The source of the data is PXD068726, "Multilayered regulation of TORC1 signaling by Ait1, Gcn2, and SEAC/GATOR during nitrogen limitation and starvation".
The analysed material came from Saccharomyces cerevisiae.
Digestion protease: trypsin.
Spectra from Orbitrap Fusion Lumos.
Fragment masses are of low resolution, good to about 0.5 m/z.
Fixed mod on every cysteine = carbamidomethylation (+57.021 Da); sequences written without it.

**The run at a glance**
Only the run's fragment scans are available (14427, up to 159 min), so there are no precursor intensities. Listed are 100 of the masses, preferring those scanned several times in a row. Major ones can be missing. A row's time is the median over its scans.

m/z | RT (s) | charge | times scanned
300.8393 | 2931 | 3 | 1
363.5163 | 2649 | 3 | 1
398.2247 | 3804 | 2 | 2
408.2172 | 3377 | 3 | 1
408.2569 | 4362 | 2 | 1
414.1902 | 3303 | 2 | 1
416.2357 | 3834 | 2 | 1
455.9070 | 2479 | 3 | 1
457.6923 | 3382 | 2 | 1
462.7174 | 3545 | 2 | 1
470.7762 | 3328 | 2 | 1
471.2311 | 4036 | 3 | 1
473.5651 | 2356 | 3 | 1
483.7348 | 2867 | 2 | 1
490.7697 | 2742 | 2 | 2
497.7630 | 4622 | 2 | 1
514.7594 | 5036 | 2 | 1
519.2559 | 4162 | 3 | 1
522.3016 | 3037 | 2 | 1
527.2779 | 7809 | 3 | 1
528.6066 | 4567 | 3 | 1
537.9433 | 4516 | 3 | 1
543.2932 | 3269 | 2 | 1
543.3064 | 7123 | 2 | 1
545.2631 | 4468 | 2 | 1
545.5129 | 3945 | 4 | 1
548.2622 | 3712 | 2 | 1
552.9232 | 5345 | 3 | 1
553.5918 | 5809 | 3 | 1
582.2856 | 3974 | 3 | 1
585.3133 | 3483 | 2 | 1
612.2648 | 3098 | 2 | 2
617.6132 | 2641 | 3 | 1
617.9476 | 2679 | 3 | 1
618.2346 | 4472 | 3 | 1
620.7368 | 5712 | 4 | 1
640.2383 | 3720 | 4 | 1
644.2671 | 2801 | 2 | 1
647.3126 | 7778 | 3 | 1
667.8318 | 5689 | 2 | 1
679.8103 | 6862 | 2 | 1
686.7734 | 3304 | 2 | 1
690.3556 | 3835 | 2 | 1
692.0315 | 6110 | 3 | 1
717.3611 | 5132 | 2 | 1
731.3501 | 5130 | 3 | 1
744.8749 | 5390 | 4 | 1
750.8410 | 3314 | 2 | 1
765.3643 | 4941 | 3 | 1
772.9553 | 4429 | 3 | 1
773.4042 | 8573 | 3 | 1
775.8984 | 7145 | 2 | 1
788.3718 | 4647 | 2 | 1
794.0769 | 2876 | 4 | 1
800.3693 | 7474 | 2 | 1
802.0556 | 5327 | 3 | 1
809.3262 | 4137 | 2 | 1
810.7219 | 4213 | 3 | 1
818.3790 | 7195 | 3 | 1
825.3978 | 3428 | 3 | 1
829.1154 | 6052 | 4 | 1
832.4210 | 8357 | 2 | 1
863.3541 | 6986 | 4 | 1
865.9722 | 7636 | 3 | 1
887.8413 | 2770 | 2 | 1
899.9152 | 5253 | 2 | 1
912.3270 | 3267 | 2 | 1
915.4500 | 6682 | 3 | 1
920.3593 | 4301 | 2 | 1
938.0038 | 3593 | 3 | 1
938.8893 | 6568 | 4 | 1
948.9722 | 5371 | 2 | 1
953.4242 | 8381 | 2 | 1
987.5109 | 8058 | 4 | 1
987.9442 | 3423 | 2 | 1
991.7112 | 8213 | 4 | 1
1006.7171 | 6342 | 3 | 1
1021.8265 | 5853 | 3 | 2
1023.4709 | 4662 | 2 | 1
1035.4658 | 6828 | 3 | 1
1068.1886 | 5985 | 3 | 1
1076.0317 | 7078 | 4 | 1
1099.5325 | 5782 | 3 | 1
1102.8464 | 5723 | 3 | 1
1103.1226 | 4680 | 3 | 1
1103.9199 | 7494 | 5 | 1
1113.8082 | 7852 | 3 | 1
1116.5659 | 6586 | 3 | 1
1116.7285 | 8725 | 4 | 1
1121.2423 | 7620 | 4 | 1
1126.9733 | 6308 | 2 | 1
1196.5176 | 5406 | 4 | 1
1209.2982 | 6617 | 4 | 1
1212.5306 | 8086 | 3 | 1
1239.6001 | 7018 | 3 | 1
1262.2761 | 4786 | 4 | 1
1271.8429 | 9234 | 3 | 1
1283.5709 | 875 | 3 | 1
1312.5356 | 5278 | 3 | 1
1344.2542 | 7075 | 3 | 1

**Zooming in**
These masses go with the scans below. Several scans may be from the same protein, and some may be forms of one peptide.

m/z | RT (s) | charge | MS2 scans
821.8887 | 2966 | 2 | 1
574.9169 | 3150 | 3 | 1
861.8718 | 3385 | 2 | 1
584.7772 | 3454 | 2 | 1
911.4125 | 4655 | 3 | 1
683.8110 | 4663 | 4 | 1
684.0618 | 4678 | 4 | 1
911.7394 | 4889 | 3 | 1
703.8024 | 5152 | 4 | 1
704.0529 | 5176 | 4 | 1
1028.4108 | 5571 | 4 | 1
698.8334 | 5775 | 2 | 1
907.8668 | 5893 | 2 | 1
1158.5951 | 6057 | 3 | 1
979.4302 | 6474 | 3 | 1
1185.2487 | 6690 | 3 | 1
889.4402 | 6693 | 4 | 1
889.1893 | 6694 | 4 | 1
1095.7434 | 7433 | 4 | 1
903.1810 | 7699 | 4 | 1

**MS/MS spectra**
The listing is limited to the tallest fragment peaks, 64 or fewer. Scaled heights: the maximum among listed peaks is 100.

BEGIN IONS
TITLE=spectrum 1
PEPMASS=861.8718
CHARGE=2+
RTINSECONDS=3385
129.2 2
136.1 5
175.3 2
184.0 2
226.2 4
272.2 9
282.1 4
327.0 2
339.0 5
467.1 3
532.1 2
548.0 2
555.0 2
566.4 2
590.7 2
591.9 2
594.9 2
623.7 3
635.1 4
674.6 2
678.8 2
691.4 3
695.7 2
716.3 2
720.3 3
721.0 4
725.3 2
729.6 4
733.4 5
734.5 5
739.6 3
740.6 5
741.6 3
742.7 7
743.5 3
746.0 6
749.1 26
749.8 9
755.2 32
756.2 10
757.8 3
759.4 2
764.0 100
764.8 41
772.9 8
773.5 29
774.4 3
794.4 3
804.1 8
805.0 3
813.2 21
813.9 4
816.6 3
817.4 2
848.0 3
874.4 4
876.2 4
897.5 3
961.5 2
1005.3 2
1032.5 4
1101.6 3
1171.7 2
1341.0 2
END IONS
Hits: {"S(ph)RISS(ph)ASTPQTSQGR": "moderate, 65%", "S(ph)RIS(ph)SASTPQTSQGR": "very weak, 25%"}
Same sequence; the site is what is uncertain.
Source protein: LAS seventeen-binding protein 3 (LSB3, P43603)
What each peak is for the first candidate:
175.3 y1
226.2 b2-H3PO4
339.0 b3-H3PO4
773.5 y7
774.4 y7 isotope
813.2 precursor-H3PO4 2+
874.4 y8
961.5 y9
1032.5 y10
1101.6 y11-H3PO4

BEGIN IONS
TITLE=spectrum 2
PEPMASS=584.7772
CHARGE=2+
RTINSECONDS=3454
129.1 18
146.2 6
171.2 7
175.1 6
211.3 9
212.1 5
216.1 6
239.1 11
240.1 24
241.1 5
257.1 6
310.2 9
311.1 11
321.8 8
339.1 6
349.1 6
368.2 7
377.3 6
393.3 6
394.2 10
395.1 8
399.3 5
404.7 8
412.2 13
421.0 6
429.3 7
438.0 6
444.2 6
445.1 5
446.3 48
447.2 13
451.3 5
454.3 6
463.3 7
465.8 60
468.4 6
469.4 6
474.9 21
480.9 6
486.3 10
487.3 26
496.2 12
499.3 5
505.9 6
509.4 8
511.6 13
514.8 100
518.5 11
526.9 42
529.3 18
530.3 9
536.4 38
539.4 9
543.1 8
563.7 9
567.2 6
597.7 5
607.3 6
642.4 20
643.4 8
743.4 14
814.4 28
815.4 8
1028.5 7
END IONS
Hits: {"QQATLT(ph)PSSR": "very strong, 98%"}
Source protein: RNA-binding protein PIN4 (PIN4, P34217)
What each peak is:
175.1 y1
239.1 b2-H2O
240.1 b2-NH3
257.1 b2
310.2 b3-H2O
311.1 b3-NH3
321.8 y6-H3PO4 2+
349.1 y3
412.2 b4-NH3
446.3 y4
447.2 y4 isotope
529.3 y5-H3PO4
642.4 y6-H3PO4
643.4 y6-H3PO4 isotope
743.4 y7-H3PO4
814.4 y8-H3PO4
815.4 y8-H3PO4 isotope

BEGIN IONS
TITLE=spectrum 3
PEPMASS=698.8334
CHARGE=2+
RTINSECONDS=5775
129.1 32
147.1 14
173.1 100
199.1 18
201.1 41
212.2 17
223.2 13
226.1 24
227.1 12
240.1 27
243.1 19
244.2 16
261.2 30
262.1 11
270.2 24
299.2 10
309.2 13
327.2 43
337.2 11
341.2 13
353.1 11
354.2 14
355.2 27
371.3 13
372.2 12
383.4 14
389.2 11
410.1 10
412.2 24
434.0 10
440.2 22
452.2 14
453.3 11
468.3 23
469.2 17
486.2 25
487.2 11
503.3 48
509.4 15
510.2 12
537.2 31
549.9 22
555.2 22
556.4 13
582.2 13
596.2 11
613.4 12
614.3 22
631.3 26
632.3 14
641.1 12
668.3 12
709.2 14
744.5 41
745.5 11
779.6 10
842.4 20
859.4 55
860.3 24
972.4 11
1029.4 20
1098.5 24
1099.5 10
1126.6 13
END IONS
Hits: {"SLS(ph)GLDLQNQNK": "strong, 95%"}
Source protein: RNA-binding protein PIN4 (PIN4, P34217)
What each peak is:
129.1 y1-H2O
147.1 y1
173.1 a2
201.1 b2
243.1 y2-H2O
261.2 y2
270.2 b3-H3PO4
327.2 b4-H3PO4
371.3 y3-H2O
389.2 y3
440.2 b5-H3PO4
486.2 y4-NH3
487.2 y4-NH3 isotope
503.3 y4
549.9 y10-H3PO4 2+
613.4 y5-H2O
614.3 y5-NH3
631.3 y5
632.3 y5 isotope
668.3 b7-H3PO4
744.5 y6
745.5 y6 isotope
842.4 y7-NH3
859.4 y7
860.3 y7 isotope
972.4 y8
1098.5 y10-H3PO4
1099.5 y10-H3PO4 isotope

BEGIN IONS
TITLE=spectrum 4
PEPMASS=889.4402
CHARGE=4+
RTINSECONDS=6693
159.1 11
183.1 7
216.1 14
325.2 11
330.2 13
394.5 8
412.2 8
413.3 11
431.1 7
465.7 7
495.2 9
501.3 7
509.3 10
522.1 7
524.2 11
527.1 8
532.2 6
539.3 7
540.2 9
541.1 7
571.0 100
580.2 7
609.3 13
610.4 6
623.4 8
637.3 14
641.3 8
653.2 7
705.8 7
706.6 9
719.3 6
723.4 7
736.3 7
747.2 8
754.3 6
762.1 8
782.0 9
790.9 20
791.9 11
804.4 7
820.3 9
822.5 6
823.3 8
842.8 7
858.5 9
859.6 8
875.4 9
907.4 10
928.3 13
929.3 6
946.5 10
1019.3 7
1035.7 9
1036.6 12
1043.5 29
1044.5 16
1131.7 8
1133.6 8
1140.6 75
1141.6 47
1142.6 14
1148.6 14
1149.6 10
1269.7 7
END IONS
Hits: {"NSQIS(ph)PPNSQIPINSQTLSQAQPPAQSQTQQR isolated at M+1": "moderate, 70%", "NSQISPPNSQIPINS(ph)QTLSQAQPPAQSQTQQR isolated at M+1": "very weak, 5%"}
Same sequence; the site is what is uncertain.
Source protein: RNA-binding protein PIN4 (PIN4, P34217), if the peptide is right
What each peak is for the first candidate:
216.1 y3 2+
330.2 b3
413.3 y3-H2O
532.2 y4
571.0 y10 2+
609.3 b6-H3PO4
610.4 b6-H3PO4 isotope
804.4 b7
820.3 b8-H3PO4
858.5 y7-NH3
875.4 y7
907.4 b9-H3PO4
946.5 y8
1043.5 y9
1044.5 y9 isotope
1133.6 b10
1140.6 y10
1141.6 y10 isotope
1148.6 b11-H3PO4
1149.6 b11-H3PO4 isotope

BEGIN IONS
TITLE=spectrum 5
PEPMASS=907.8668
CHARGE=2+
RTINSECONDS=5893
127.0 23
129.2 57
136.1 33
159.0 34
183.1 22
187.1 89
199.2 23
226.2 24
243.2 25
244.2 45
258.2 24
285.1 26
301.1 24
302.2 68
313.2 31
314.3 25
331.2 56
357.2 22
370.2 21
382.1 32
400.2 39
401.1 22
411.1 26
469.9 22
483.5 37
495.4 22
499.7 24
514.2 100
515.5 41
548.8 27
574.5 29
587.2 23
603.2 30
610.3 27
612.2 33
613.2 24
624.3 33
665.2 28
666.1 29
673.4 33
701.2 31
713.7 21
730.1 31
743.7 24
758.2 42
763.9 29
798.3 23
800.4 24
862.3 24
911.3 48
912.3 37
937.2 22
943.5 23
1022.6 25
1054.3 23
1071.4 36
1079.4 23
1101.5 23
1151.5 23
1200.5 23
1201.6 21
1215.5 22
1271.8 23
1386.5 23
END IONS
Hits: {"GSGEDAEEELWNS(ph)PSK": "moderate, 70%", "GSGEDAEEELWNSPS(ph)K": "very weak, 25%"}
Same sequence; the site is what is uncertain.
Source protein: Protein MLP2 (MLP2, P40457)
What each peak is for the first candidate:
127.0 b2-H2O
129.2 y1-H2O
159.0 W immonium
313.2 b4-H2O or y3-H2O
331.2 y3 or b4
400.2 y4-H3PO4
514.2 y5-H3PO4
612.2 y5
798.3 y6
911.3 y7
1071.4 y9-H3PO4
1151.5 y9-H2O
1200.5 y10-H3PO4
1201.6 y10-H3PO4 isotope
1271.8 y11-H3PO4
1386.5 b13-H3PO4 or y12-H3PO4

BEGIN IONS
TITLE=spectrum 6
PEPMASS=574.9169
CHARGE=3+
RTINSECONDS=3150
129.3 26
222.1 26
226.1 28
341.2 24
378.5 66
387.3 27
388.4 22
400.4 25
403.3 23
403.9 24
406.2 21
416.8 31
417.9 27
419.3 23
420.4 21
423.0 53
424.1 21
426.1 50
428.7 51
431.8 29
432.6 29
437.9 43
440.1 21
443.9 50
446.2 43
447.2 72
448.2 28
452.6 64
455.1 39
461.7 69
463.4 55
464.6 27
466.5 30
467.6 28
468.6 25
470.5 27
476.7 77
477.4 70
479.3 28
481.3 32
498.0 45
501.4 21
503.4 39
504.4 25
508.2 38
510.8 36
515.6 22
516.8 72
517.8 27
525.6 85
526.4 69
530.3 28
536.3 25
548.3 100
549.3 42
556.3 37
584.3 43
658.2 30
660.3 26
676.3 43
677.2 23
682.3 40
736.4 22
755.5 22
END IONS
Hits: {"S(ph)RISSAST(ph)PQTSQGR": "weak, 40%", "SRIS(ph)SAST(ph)PQTSQGR": "very weak, 15%", "SRISS(ph)AST(ph)PQTSQGR": "very weak, 15%", "S(ph)RISSAS(ph)TPQTSQGR": "very weak, 15%"}
Same sequence; the site is what is uncertain.
Source protein: LAS seventeen-binding protein 3 (LSB3, P43603)
What each peak is for the first candidate:
226.1 b2-H3PO4
387.3 y7 2+
419.3 b3-H2O
447.2 y4
448.2 y4 isotope
530.3 y5-H2O
548.3 y5
549.3 y5 isotope
584.3 b6-H3PO4
676.3 y6
677.2 y6 isotope
682.3 b6 or b12 2+

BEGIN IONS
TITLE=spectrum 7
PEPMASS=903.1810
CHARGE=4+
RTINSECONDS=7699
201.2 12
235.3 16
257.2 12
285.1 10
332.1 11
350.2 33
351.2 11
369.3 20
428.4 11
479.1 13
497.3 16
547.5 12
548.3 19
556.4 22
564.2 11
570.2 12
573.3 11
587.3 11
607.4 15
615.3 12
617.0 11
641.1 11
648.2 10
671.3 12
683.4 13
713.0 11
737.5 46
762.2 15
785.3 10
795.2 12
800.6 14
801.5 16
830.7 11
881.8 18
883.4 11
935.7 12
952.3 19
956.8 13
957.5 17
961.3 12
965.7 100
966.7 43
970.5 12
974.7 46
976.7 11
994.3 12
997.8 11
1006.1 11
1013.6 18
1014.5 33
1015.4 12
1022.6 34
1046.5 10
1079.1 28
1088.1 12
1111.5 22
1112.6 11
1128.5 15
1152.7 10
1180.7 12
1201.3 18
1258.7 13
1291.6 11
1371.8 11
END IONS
Hits: {"LVHFPDSSNNFLIPAPRGSS(ph)DS(ph)FNLPHQISR": "weak, 50%", "LVHFPDSSNNFLIPAPRGS(ph)SDS(ph)FNLPHQISR": "weak, 40%", "LVHFPDSSNNFLIPAPRGS(ph)S(ph)DSFNLPHQISR": "very weak, 5%"}
Same sequence; the site is what is uncertain.
Source protein: Protein JSN1 (JSN1, P47135)
What each peak is for the first candidate:
332.1 b3-H2O
350.2 b3
351.2 b3 isotope
369.3 y6 2+
497.3 b4
556.4 b10 2+ or y9 2+
737.5 y6
883.4 b8
970.5 y16-H2O 2+
1014.5 y18-H3PO4 2+ or y17 2+
1111.5 b10 or y9
1180.7 y10-H3PO4
1201.3 b22-H3PO4 2+ or y21-H3PO4 2+
1258.7 b11
1371.8 b12 or b24-H2O 2+

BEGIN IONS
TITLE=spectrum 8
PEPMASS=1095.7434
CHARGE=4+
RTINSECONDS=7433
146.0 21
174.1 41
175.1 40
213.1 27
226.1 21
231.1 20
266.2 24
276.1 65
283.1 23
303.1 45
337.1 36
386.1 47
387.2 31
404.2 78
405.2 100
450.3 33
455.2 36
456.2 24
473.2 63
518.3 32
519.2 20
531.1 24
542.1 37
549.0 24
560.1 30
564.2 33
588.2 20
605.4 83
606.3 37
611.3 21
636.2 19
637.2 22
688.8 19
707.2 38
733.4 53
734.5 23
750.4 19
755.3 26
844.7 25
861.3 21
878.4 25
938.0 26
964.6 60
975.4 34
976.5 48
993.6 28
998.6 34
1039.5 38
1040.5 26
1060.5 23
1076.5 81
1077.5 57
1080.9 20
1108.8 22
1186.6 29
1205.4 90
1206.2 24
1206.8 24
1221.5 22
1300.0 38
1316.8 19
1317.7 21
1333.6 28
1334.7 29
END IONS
Hits: {"(ac)-METSSFENAPPAAINDAQDNNINTETNDQETNQQSIETR": "strong, 90%"}
Source protein: RNA-binding protein PIN4 (PIN4, P34217)
What each peak is:
146.0 a1
174.1 b1
175.1 y1
276.1 y2
303.1 b2
386.1 b3-H2O
404.2 b3
405.2 y3
473.2 b4-H2O
518.3 y4
605.4 y5
606.3 y5 isotope
707.2 b6-H2O
733.4 y6
734.5 y6 isotope
975.4 y8
1039.5 b9
1040.5 b9 isotope
1076.5 y9
1077.5 y9 isotope
1333.6 y11
1334.7 y11 isotope

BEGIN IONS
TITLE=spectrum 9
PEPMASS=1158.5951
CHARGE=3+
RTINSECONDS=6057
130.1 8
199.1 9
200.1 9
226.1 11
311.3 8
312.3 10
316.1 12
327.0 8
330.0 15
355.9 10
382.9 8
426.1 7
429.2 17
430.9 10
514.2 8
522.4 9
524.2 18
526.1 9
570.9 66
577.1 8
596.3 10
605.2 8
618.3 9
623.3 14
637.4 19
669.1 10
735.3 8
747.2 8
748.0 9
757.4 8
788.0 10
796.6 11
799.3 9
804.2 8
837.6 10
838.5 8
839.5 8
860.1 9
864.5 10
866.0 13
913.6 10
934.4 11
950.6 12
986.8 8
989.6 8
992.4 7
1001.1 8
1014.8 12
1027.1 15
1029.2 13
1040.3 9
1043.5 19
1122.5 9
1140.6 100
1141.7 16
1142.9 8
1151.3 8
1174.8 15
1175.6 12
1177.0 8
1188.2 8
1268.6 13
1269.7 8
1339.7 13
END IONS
Hits: {"NSQISPPNSQIPINSQTLSQAQPPAQSQTQQR": "strong, 90%"}
Source protein: RNA-binding protein PIN4 (PIN4, P34217)
What each peak is:
330.0 b3
426.1 b4-NH3
522.4 y9 2+
570.9 y10 2+
747.2 y6
992.4 y18 2+
1043.5 y9
1140.6 y10
1141.7 y10 isotope
1268.6 y11
1269.7 y11 isotope
1339.7 y12

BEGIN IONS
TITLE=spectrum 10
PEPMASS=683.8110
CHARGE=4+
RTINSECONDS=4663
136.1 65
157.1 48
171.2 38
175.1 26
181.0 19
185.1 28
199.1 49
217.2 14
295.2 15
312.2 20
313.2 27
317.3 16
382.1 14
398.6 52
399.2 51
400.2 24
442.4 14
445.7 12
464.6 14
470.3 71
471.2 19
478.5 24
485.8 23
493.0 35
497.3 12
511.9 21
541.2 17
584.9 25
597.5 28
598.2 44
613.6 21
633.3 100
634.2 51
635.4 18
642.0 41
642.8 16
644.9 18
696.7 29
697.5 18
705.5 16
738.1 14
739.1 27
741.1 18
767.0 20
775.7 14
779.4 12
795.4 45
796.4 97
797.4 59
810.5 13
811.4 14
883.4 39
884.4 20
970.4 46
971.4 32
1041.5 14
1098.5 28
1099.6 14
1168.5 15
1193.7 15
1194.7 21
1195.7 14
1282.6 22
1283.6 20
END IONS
Hits: {"LAPTNSGGS(ph)GGKLDDPSGASSYYASHR": "weak, 45%", "LAPTNS(ph)GGSGGKLDDPSGASSYYASHR": "very weak, 35%", "LAPT(ph)NSGGSGGKLDDPSGASSYYASHR": "very weak, 15%"}
Same sequence; the site is what is uncertain.
Source protein: LAS seventeen-binding protein 3 (LSB3, P43603)
What each peak is for the first candidate:
136.1 Y immonium
157.1 a2 or y1-H2O
175.1 y1
185.1 b2
295.2 y2-NH3
312.2 y2
317.3 y5 2+
399.2 y3
442.4 y7 2+
470.3 y4
471.2 y4 isotope
485.8 y8 2+
497.3 b5
633.3 y5
634.2 y5 isotope
642.0 y12 2+
779.4 y6-NH3
796.4 y6
797.4 y6 isotope
883.4 y7
884.4 y7 isotope
970.4 y8
971.4 y8 isotope
1041.5 y9
1098.5 y10
1099.6 y10 isotope
1168.5 y11-NH3
1282.6 y12
1283.6 y12 isotope

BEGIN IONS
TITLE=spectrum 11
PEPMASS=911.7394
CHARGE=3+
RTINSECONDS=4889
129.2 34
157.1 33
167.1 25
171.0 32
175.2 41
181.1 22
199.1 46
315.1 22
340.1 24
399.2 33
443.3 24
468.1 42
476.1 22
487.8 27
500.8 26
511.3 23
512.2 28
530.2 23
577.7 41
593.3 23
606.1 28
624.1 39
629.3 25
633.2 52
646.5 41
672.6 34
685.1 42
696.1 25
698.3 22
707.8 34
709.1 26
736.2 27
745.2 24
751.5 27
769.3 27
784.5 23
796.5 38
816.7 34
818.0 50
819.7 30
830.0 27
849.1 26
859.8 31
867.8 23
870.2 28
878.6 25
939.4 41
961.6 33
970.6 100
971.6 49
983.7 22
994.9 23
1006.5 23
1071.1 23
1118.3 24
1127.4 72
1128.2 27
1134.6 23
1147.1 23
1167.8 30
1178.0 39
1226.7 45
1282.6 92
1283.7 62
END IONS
Hits: {"LAPTN(deam)S(ph)GGSGGKLDDPSGASSYYASHR": "moderate, 75%"}
Source protein: LAS seventeen-binding protein 3 (LSB3, P43603), if the peptide is right
What each peak is:
157.1 a2 or y1-H2O
167.1 b2-H2O
175.2 y1
399.2 y3
593.3 y11 2+
633.2 y5
769.3 b17-H3PO4 2+
784.5 y23 3+
796.5 y6
970.6 y8
971.6 y8 isotope
1006.5 y20 2+
1226.7 y24 2+
1282.6 y12
1283.7 y12 isotope

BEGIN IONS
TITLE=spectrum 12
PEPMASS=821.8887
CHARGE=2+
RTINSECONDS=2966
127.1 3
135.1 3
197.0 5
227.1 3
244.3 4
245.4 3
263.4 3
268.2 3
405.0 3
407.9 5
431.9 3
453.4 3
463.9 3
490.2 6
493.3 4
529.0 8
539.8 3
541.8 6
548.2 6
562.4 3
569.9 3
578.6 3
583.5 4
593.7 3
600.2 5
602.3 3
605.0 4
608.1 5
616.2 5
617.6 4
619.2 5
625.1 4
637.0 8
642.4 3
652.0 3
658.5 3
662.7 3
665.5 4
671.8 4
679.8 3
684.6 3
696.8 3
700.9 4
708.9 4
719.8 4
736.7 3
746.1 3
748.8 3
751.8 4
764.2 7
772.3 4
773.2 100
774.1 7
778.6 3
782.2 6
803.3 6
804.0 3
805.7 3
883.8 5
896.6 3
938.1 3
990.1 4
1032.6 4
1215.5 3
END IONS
Hits: {"SRISSAST(ph)PQTSQGR": "moderate, 65%", "SRISSAS(ph)TPQTSQGR": "very weak, 15%", "SRISS(ph)ASTPQTSQGR": "very weak, 5%"}
Same sequence; the site is what is uncertain.
Source protein: LAS seventeen-binding protein 3 (LSB3, P43603)
What each peak is for the first candidate:
227.1 b2-NH3
548.2 y5
602.3 b6
772.3 b8-H3PO4

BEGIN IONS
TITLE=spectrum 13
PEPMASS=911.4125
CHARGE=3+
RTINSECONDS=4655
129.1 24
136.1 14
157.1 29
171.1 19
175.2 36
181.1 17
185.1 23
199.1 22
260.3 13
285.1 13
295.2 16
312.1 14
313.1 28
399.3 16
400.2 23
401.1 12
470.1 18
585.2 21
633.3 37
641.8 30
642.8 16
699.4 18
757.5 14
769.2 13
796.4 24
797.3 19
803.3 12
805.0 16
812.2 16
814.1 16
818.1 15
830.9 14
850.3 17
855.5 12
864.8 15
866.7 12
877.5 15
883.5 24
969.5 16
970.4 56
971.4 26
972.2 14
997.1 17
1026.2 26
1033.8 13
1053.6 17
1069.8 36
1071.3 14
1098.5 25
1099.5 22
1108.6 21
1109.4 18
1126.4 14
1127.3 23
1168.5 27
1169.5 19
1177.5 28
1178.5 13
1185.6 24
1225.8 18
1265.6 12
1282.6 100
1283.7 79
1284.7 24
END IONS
Hits: {"LAPTNS(ph)GGSGGKLDDPSGASSYYASHR": "moderate, 70%", "LAPTNSGGS(ph)GGKLDDPSGASSYYASHR": "very weak, 15%", "LAPT(ph)NSGGSGGKLDDPSGASSYYASHR": "very weak, 10%"}
Same sequence; the site is what is uncertain.
Source protein: LAS seventeen-binding protein 3 (LSB3, P43603)
What each peak is for the first candidate:
136.1 Y immonium
175.2 y1
185.1 b2
295.2 y2-NH3
312.1 y2
399.3 y3
633.3 y5
641.8 y12 2+
699.4 y13 2+
796.4 y6
818.1 b17 2+
850.3 y25 3+
877.5 y16 2+
883.5 y7
970.4 y8
971.4 y8 isotope
1026.2 y21-H2O 2+
1069.8 y22-H3PO4 2+
1098.5 y10
1168.5 y11-NH3
1169.5 y11-NH3 isotope
1185.6 y11
1225.8 y25-H3PO4 2+ or y24 2+
1265.6 y12-NH3 or y25-H2O 2+
1282.6 y12
1283.7 y12 isotope

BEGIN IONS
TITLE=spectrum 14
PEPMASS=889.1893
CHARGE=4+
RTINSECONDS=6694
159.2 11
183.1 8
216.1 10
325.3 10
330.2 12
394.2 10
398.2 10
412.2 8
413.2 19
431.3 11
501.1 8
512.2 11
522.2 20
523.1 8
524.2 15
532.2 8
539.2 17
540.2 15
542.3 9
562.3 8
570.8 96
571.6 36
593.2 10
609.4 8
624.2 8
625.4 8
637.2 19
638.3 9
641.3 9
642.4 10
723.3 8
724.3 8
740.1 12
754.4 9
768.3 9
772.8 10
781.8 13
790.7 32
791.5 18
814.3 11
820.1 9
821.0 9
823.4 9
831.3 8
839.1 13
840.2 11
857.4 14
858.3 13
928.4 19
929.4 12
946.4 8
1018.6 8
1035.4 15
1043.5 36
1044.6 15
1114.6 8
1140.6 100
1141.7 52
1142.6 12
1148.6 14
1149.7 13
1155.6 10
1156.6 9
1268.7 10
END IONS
Against scan 9, the neutral mass is about 79.96 Da heavier. Shared peaks include scan 9's b3, y9, y10, y10 2+ and y11.
Hits: {"NSQIS(ph)PPNSQIPINSQTLSQAQPPAQSQTQQR": "moderate, 70%", "NS(ph)QISPPNSQIPINSQTLSQAQPPAQSQTQQR": "very weak, 10%"}
Same sequence; the site is what is uncertain.
Source protein: RNA-binding protein PIN4 (PIN4, P34217), if the peptide is right
What each peak is for the first candidate:
216.1 y3 2+
330.2 b3
413.2 y3-H2O
431.3 y3
512.2 b5-H3PO4
532.2 y4
570.8 y10 2+
593.2 b5-NH3
609.4 b6-H3PO4
642.4 y5-H2O
857.4 y7-H2O
928.4 y8-H2O
929.4 y8-H2O isotope
946.4 y8
1043.5 y9
1044.6 y9 isotope
1140.6 y10
1141.7 y10 isotope
1148.6 b11-H3PO4
1268.7 y11

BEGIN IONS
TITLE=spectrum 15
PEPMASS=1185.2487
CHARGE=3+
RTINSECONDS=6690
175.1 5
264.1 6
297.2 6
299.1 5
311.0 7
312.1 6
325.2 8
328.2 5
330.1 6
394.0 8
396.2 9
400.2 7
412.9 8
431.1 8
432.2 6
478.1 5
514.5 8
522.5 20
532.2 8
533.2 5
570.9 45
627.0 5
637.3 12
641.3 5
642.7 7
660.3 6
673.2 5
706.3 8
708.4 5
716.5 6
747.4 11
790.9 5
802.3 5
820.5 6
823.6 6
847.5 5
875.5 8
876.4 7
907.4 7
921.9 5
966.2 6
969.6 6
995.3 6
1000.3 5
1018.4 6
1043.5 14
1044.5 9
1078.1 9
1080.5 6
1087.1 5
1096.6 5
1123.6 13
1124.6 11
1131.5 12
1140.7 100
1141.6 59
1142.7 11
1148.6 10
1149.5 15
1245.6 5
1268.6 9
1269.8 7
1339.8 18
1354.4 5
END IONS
Hits: {"NSQIS(ph)PPNSQIPINSQTLSQAQPPAQSQTQQR": "weak, 45%", "NSQISPPNSQIPINSQTLS(ph)QAQPPAQSQTQQR": "very weak, 25%", "NSQISPPNSQIPINSQT(ph)LSQAQPPAQSQTQQR": "very weak, 15%", "NSQISPPNSQIPINS(ph)QTLSQAQPPAQSQTQQR": "very weak, 10%"}
Same sequence; the site is what is uncertain.
Source protein: RNA-binding protein PIN4 (PIN4, P34217)
What each peak is for the first candidate:
175.1 y1
330.1 b3
431.1 y3
522.5 y9 2+
532.2 y4
570.9 y10 2+
660.3 y5
706.3 b7-H3PO4
747.4 y6
820.5 b8-H3PO4
875.5 y7
907.4 b9-H3PO4
1043.5 y9
1044.5 y9 isotope
1123.6 y10-NH3
1124.6 y10-NH3 isotope
1140.7 y10
1141.6 y10 isotope
1148.6 b11-H3PO4
1245.6 b12-H3PO4
1268.6 y11
1269.8 y11 isotope
1339.8 y12

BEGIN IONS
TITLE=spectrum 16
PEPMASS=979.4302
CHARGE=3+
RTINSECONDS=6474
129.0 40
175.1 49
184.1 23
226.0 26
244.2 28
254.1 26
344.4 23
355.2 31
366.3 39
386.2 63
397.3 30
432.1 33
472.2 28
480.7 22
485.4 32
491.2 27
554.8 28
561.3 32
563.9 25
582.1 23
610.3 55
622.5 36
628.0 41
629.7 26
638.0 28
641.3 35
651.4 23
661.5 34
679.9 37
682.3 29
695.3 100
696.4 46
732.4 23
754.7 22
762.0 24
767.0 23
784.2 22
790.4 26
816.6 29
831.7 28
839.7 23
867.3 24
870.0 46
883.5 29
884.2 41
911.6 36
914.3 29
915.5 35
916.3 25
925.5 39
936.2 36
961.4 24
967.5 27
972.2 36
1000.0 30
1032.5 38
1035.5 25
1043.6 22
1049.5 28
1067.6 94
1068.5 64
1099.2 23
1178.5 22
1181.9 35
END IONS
Hits: {"TTSAAEYS(ph)DDYEDVQNPSSTPIVPNR": "very weak, 30%", "TTSAAEY(ph)SDDYEDVQNPSSTPIVPNR": "very weak, 20%", "TTSAAEYSDDY(ph)EDVQNPSSTPIVPNR": "very weak, 15%", "TTS(ph)AAEYSDDYEDVQNPSSTPIVPNR": "very weak, 10%"}
Same sequence; the site is what is uncertain.
Source protein: DNA replication ATP-dependent helicase/nuclease DNA2 (DNA2, P38859), if the peptide is right
What each peak is for the first candidate:
175.1 y1
386.2 y3
432.1 b5
485.4 y4
561.3 b6
695.3 y6
696.4 y6 isotope
883.5 y8
1067.6 y10
1068.5 y10 isotope
1181.9 y11

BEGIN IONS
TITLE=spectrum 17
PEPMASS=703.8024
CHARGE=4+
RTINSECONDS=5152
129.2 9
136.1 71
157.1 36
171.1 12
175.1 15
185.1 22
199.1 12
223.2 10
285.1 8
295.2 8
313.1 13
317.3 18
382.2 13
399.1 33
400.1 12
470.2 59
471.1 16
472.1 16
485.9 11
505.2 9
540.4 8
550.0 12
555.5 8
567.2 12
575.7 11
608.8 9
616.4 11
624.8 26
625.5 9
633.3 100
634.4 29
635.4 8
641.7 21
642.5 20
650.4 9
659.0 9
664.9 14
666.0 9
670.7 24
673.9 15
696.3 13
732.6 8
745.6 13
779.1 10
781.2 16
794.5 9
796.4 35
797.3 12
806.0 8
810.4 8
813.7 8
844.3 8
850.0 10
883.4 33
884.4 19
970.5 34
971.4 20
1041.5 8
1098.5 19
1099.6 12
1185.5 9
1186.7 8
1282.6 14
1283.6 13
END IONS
Hits: {"LAPTNS(ph)GGS(ph)GGKLDDPSGASSYYASHR": "weak, 50%", "LAPT(ph)NSGGS(ph)GGKLDDPSGASSYYASHR": "very weak, 30%", "LAPT(ph)NS(ph)GGSGGKLDDPSGASSYYASHR": "very weak, 20%"}
Same sequence; the site is what is uncertain.
Source protein: LAS seventeen-binding protein 3 (LSB3, P43603)
What each peak is for the first candidate:
136.1 Y immonium
157.1 y1-H2O or a2
175.1 y1
185.1 b2
295.2 y2-NH3
317.3 y5 2+
382.2 y3-NH3
399.1 y3
400.1 y3 isotope
470.2 y4
471.1 y4 isotope
485.9 y8 2+
505.2 y14 3+
550.0 y10 2+
633.3 y5
634.4 y5 isotope
641.7 b13-H2O 2+ or y12 2+
796.4 y6
797.3 y6 isotope
806.0 b16-NH3 2+
813.7 y15 2+
883.4 y7
884.4 y7 isotope
970.5 y8
971.4 y8 isotope
1098.5 y10
1099.6 y10 isotope
1185.5 y11
1186.7 y11 isotope
1282.6 y12
1283.6 y12 isotope

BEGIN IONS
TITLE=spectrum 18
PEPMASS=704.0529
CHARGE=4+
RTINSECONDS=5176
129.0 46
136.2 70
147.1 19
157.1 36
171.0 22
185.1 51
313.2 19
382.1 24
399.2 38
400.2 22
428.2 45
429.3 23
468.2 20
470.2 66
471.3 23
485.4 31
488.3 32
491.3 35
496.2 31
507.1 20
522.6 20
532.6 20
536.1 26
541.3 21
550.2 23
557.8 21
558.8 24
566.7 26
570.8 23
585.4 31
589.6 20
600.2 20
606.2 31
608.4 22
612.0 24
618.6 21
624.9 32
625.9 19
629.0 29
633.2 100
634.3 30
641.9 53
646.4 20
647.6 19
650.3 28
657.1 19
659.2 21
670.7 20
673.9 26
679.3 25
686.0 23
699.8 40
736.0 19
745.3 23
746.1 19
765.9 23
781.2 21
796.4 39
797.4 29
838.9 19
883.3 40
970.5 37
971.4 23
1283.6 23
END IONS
Hits: {"LAPTNS(ph)GGS(ph)GGKLDDPSGASSYYASHR isolated at M+1": "weak, 45%", "LAPT(ph)NSGGS(ph)GGKLDDPSGASSYYASHR isolated at M+1": "very weak, 25%", "LAPT(ph)NS(ph)GGSGGKLDDPSGASSYYASHR isolated at M+1": "very weak, 20%"}
Same sequence; the site is what is uncertain.
Source protein: LAS seventeen-binding protein 3 (LSB3, P43603)
What each peak is for the first candidate:
136.2 Y immonium
157.1 a2 or y1-H2O
185.1 b2
382.1 y3-NH3
399.2 y3
470.2 y4
471.3 y4 isotope
633.2 y5
634.3 y5 isotope
641.9 y12 2+ or b13-H2O 2+
659.2 b14-H3PO4 2+
765.9 b15 2+
796.4 y6
883.3 y7
970.5 y8
971.4 y8 isotope

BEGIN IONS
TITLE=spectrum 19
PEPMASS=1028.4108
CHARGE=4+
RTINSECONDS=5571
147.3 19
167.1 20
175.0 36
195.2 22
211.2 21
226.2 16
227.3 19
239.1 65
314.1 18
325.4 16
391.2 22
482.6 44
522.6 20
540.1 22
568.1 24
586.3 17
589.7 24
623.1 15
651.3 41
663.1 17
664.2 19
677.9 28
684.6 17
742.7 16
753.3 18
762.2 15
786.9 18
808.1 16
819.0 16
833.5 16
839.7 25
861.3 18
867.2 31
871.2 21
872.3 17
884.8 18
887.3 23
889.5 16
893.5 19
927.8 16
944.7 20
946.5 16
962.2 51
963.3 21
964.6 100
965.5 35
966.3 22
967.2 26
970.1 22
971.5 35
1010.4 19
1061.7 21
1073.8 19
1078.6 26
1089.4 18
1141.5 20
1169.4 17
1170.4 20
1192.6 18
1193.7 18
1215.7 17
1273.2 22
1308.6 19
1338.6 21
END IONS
Hits: {"THNDEDNENTANDKGS(ph)DKDNNS(ph)VEDNNPTDFLTDR": "weak, 40%", "THNDEDNENT(ph)ANDKGSDKDNNS(ph)VEDNNPTDFLTDR": "very weak, 20%", "THNDEDNENT(ph)ANDKGS(ph)DKDNNSVEDNNPTDFLTDR": "very weak, 15%"}
Same sequence; the site is what is uncertain.
Source protein: Uncharacterized protein YBL086C (YBL086C, P38177), if the peptide is right
What each peak is for the first candidate:
175.0 y1
211.2 a2
239.1 b2
391.2 y3
482.6 y8 2+
651.3 y5
867.2 y7
946.5 y8-H2O
964.6 y8
965.5 y8 isotope
1078.6 y9 or y18-H2O 2+
1170.4 b10
1192.6 y10

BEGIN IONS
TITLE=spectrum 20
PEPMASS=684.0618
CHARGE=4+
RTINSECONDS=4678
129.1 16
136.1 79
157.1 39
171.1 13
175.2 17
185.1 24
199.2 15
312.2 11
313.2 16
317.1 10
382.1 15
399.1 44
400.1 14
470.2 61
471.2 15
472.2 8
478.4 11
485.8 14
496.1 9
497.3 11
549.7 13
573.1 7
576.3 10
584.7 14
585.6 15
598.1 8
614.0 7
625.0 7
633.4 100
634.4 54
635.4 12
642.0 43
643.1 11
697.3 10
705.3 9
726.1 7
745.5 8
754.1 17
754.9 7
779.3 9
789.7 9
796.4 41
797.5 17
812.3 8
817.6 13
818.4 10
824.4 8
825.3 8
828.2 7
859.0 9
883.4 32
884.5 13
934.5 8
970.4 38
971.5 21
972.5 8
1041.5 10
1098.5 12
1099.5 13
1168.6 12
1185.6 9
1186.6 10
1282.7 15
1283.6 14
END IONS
Hits: {"LAPTNSGGS(ph)GGKLDDPSGASSYYASHR isolated at M+1": "weak, 45%", "LAPTNS(ph)GGSGGKLDDPSGASSYYASHR isolated at M+1": "weak, 40%", "LAPT(ph)NSGGSGGKLDDPSGASSYYASHR isolated at M+1": "very weak, 15%"}
Same sequence; the site is what is uncertain.
Source protein: LAS seventeen-binding protein 3 (LSB3, P43603)
What each peak is for the first candidate:
136.1 Y immonium
157.1 a2 or y1-H2O
175.2 y1
185.1 b2
312.2 y2
317.1 y5 2+
399.1 y3
400.1 y3 isotope
470.2 y4
471.2 y4 isotope
485.8 y8 2+
497.3 b5
549.7 y10 2+
585.6 y16 3+
633.4 y5
634.4 y5 isotope
642.0 y12 2+
726.1 b15 2+
779.3 y6-NH3
796.4 y6
824.4 b10-H3PO4
883.4 y7
884.5 y7 isotope
934.5 y18 2+
970.4 y8
971.5 y8 isotope
1041.5 y9
1098.5 y10
1168.6 y11-NH3
1185.6 y11
1282.7 y12
1283.6 y12 isotope

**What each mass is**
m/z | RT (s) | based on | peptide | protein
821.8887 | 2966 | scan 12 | SRISSAST(ph)PQTSQGR (site uncertain) | LSB3
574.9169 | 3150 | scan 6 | S(ph)RISSAST(ph)PQTSQGR (site uncertain) | LSB3
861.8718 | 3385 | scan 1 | S(ph)RISS(ph)ASTPQTSQGR (site uncertain) | LSB3
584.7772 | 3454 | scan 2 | QQATLT(ph)PSSR | PIN4
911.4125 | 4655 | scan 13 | LAPTNS(ph)GGSGGKLDDPSGASSYYASHR (site uncertain) | LSB3
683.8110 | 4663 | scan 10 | LAPTNSGGS(ph)GGKLDDPSGASSYYASHR (site uncertain) | LSB3
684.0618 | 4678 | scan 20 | LAPTNSGGS(ph)GGKLDDPSGASSYYASHR isolated at M+1 (site uncertain) | LSB3
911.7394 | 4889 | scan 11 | LAPTN(deam)S(ph)GGSGGKLDDPSGASSYYASHR (uncertain) | LSB3, if the peptide is right
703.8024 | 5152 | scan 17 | LAPTNS(ph)GGS(ph)GGKLDDPSGASSYYASHR (site uncertain) | LSB3
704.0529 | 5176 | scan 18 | LAPTNS(ph)GGS(ph)GGKLDDPSGASSYYASHR isolated at M+1 (site uncertain) | LSB3
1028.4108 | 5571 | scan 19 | THNDEDNENTANDKGS(ph)DKDNNS(ph)VEDNNPTDFLTDR (only a guess) | YBL086C, if the peptide is right
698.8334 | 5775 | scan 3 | SLS(ph)GLDLQNQNK | PIN4
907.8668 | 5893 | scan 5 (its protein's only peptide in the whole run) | GSGEDAEEELWNS(ph)PSK (site uncertain) | MLP2 (rests on one peptide)
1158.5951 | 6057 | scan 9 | NSQISPPNSQIPINSQTLSQAQPPAQSQTQQR | PIN4
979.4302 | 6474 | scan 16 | TTSAAEYS(ph)DDYEDVQNPSSTPIVPNR (only a guess) | DNA2, if the peptide is right
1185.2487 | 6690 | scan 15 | NSQIS(ph)PPNSQIPINSQTLSQAQPPAQSQTQQR (site uncertain) | PIN4
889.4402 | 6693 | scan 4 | NSQIS(ph)PPNSQIPINSQTLSQAQPPAQSQTQQR isolated at M+1 (uncertain) | PIN4, if the peptide is right
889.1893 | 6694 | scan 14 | NSQIS(ph)PPNSQIPINSQTLSQAQPPAQSQTQQR (uncertain) | PIN4, if the peptide is right
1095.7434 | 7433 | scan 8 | (ac)-METSSFENAPPAAINDAQDNNINTETNDQETNQQSIETR | PIN4
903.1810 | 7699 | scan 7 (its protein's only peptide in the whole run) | LVHFPDSSNNFLIPAPRGSS(ph)DS(ph)FNLPHQISR (site uncertain) | JSN1 (rests on one peptide)

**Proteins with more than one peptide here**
- Scans 1, 6, 10, 12, 13, 17, 18 and 20: 2 peptides of LAS seventeen-binding protein 3 (LSB3, P43603). These scans cover residues 295-321 and 377-391 of its 459 residues. Scan 11 may belong here too.
- Scans 2, 3, 8, 9 and 15: 4 peptides of RNA-binding protein PIN4 (PIN4, P34217). These scans cover residues 1-39, 507-516, 537-568 and 653-664 of its 668 residues. Scans 4 and 14 may belong here too.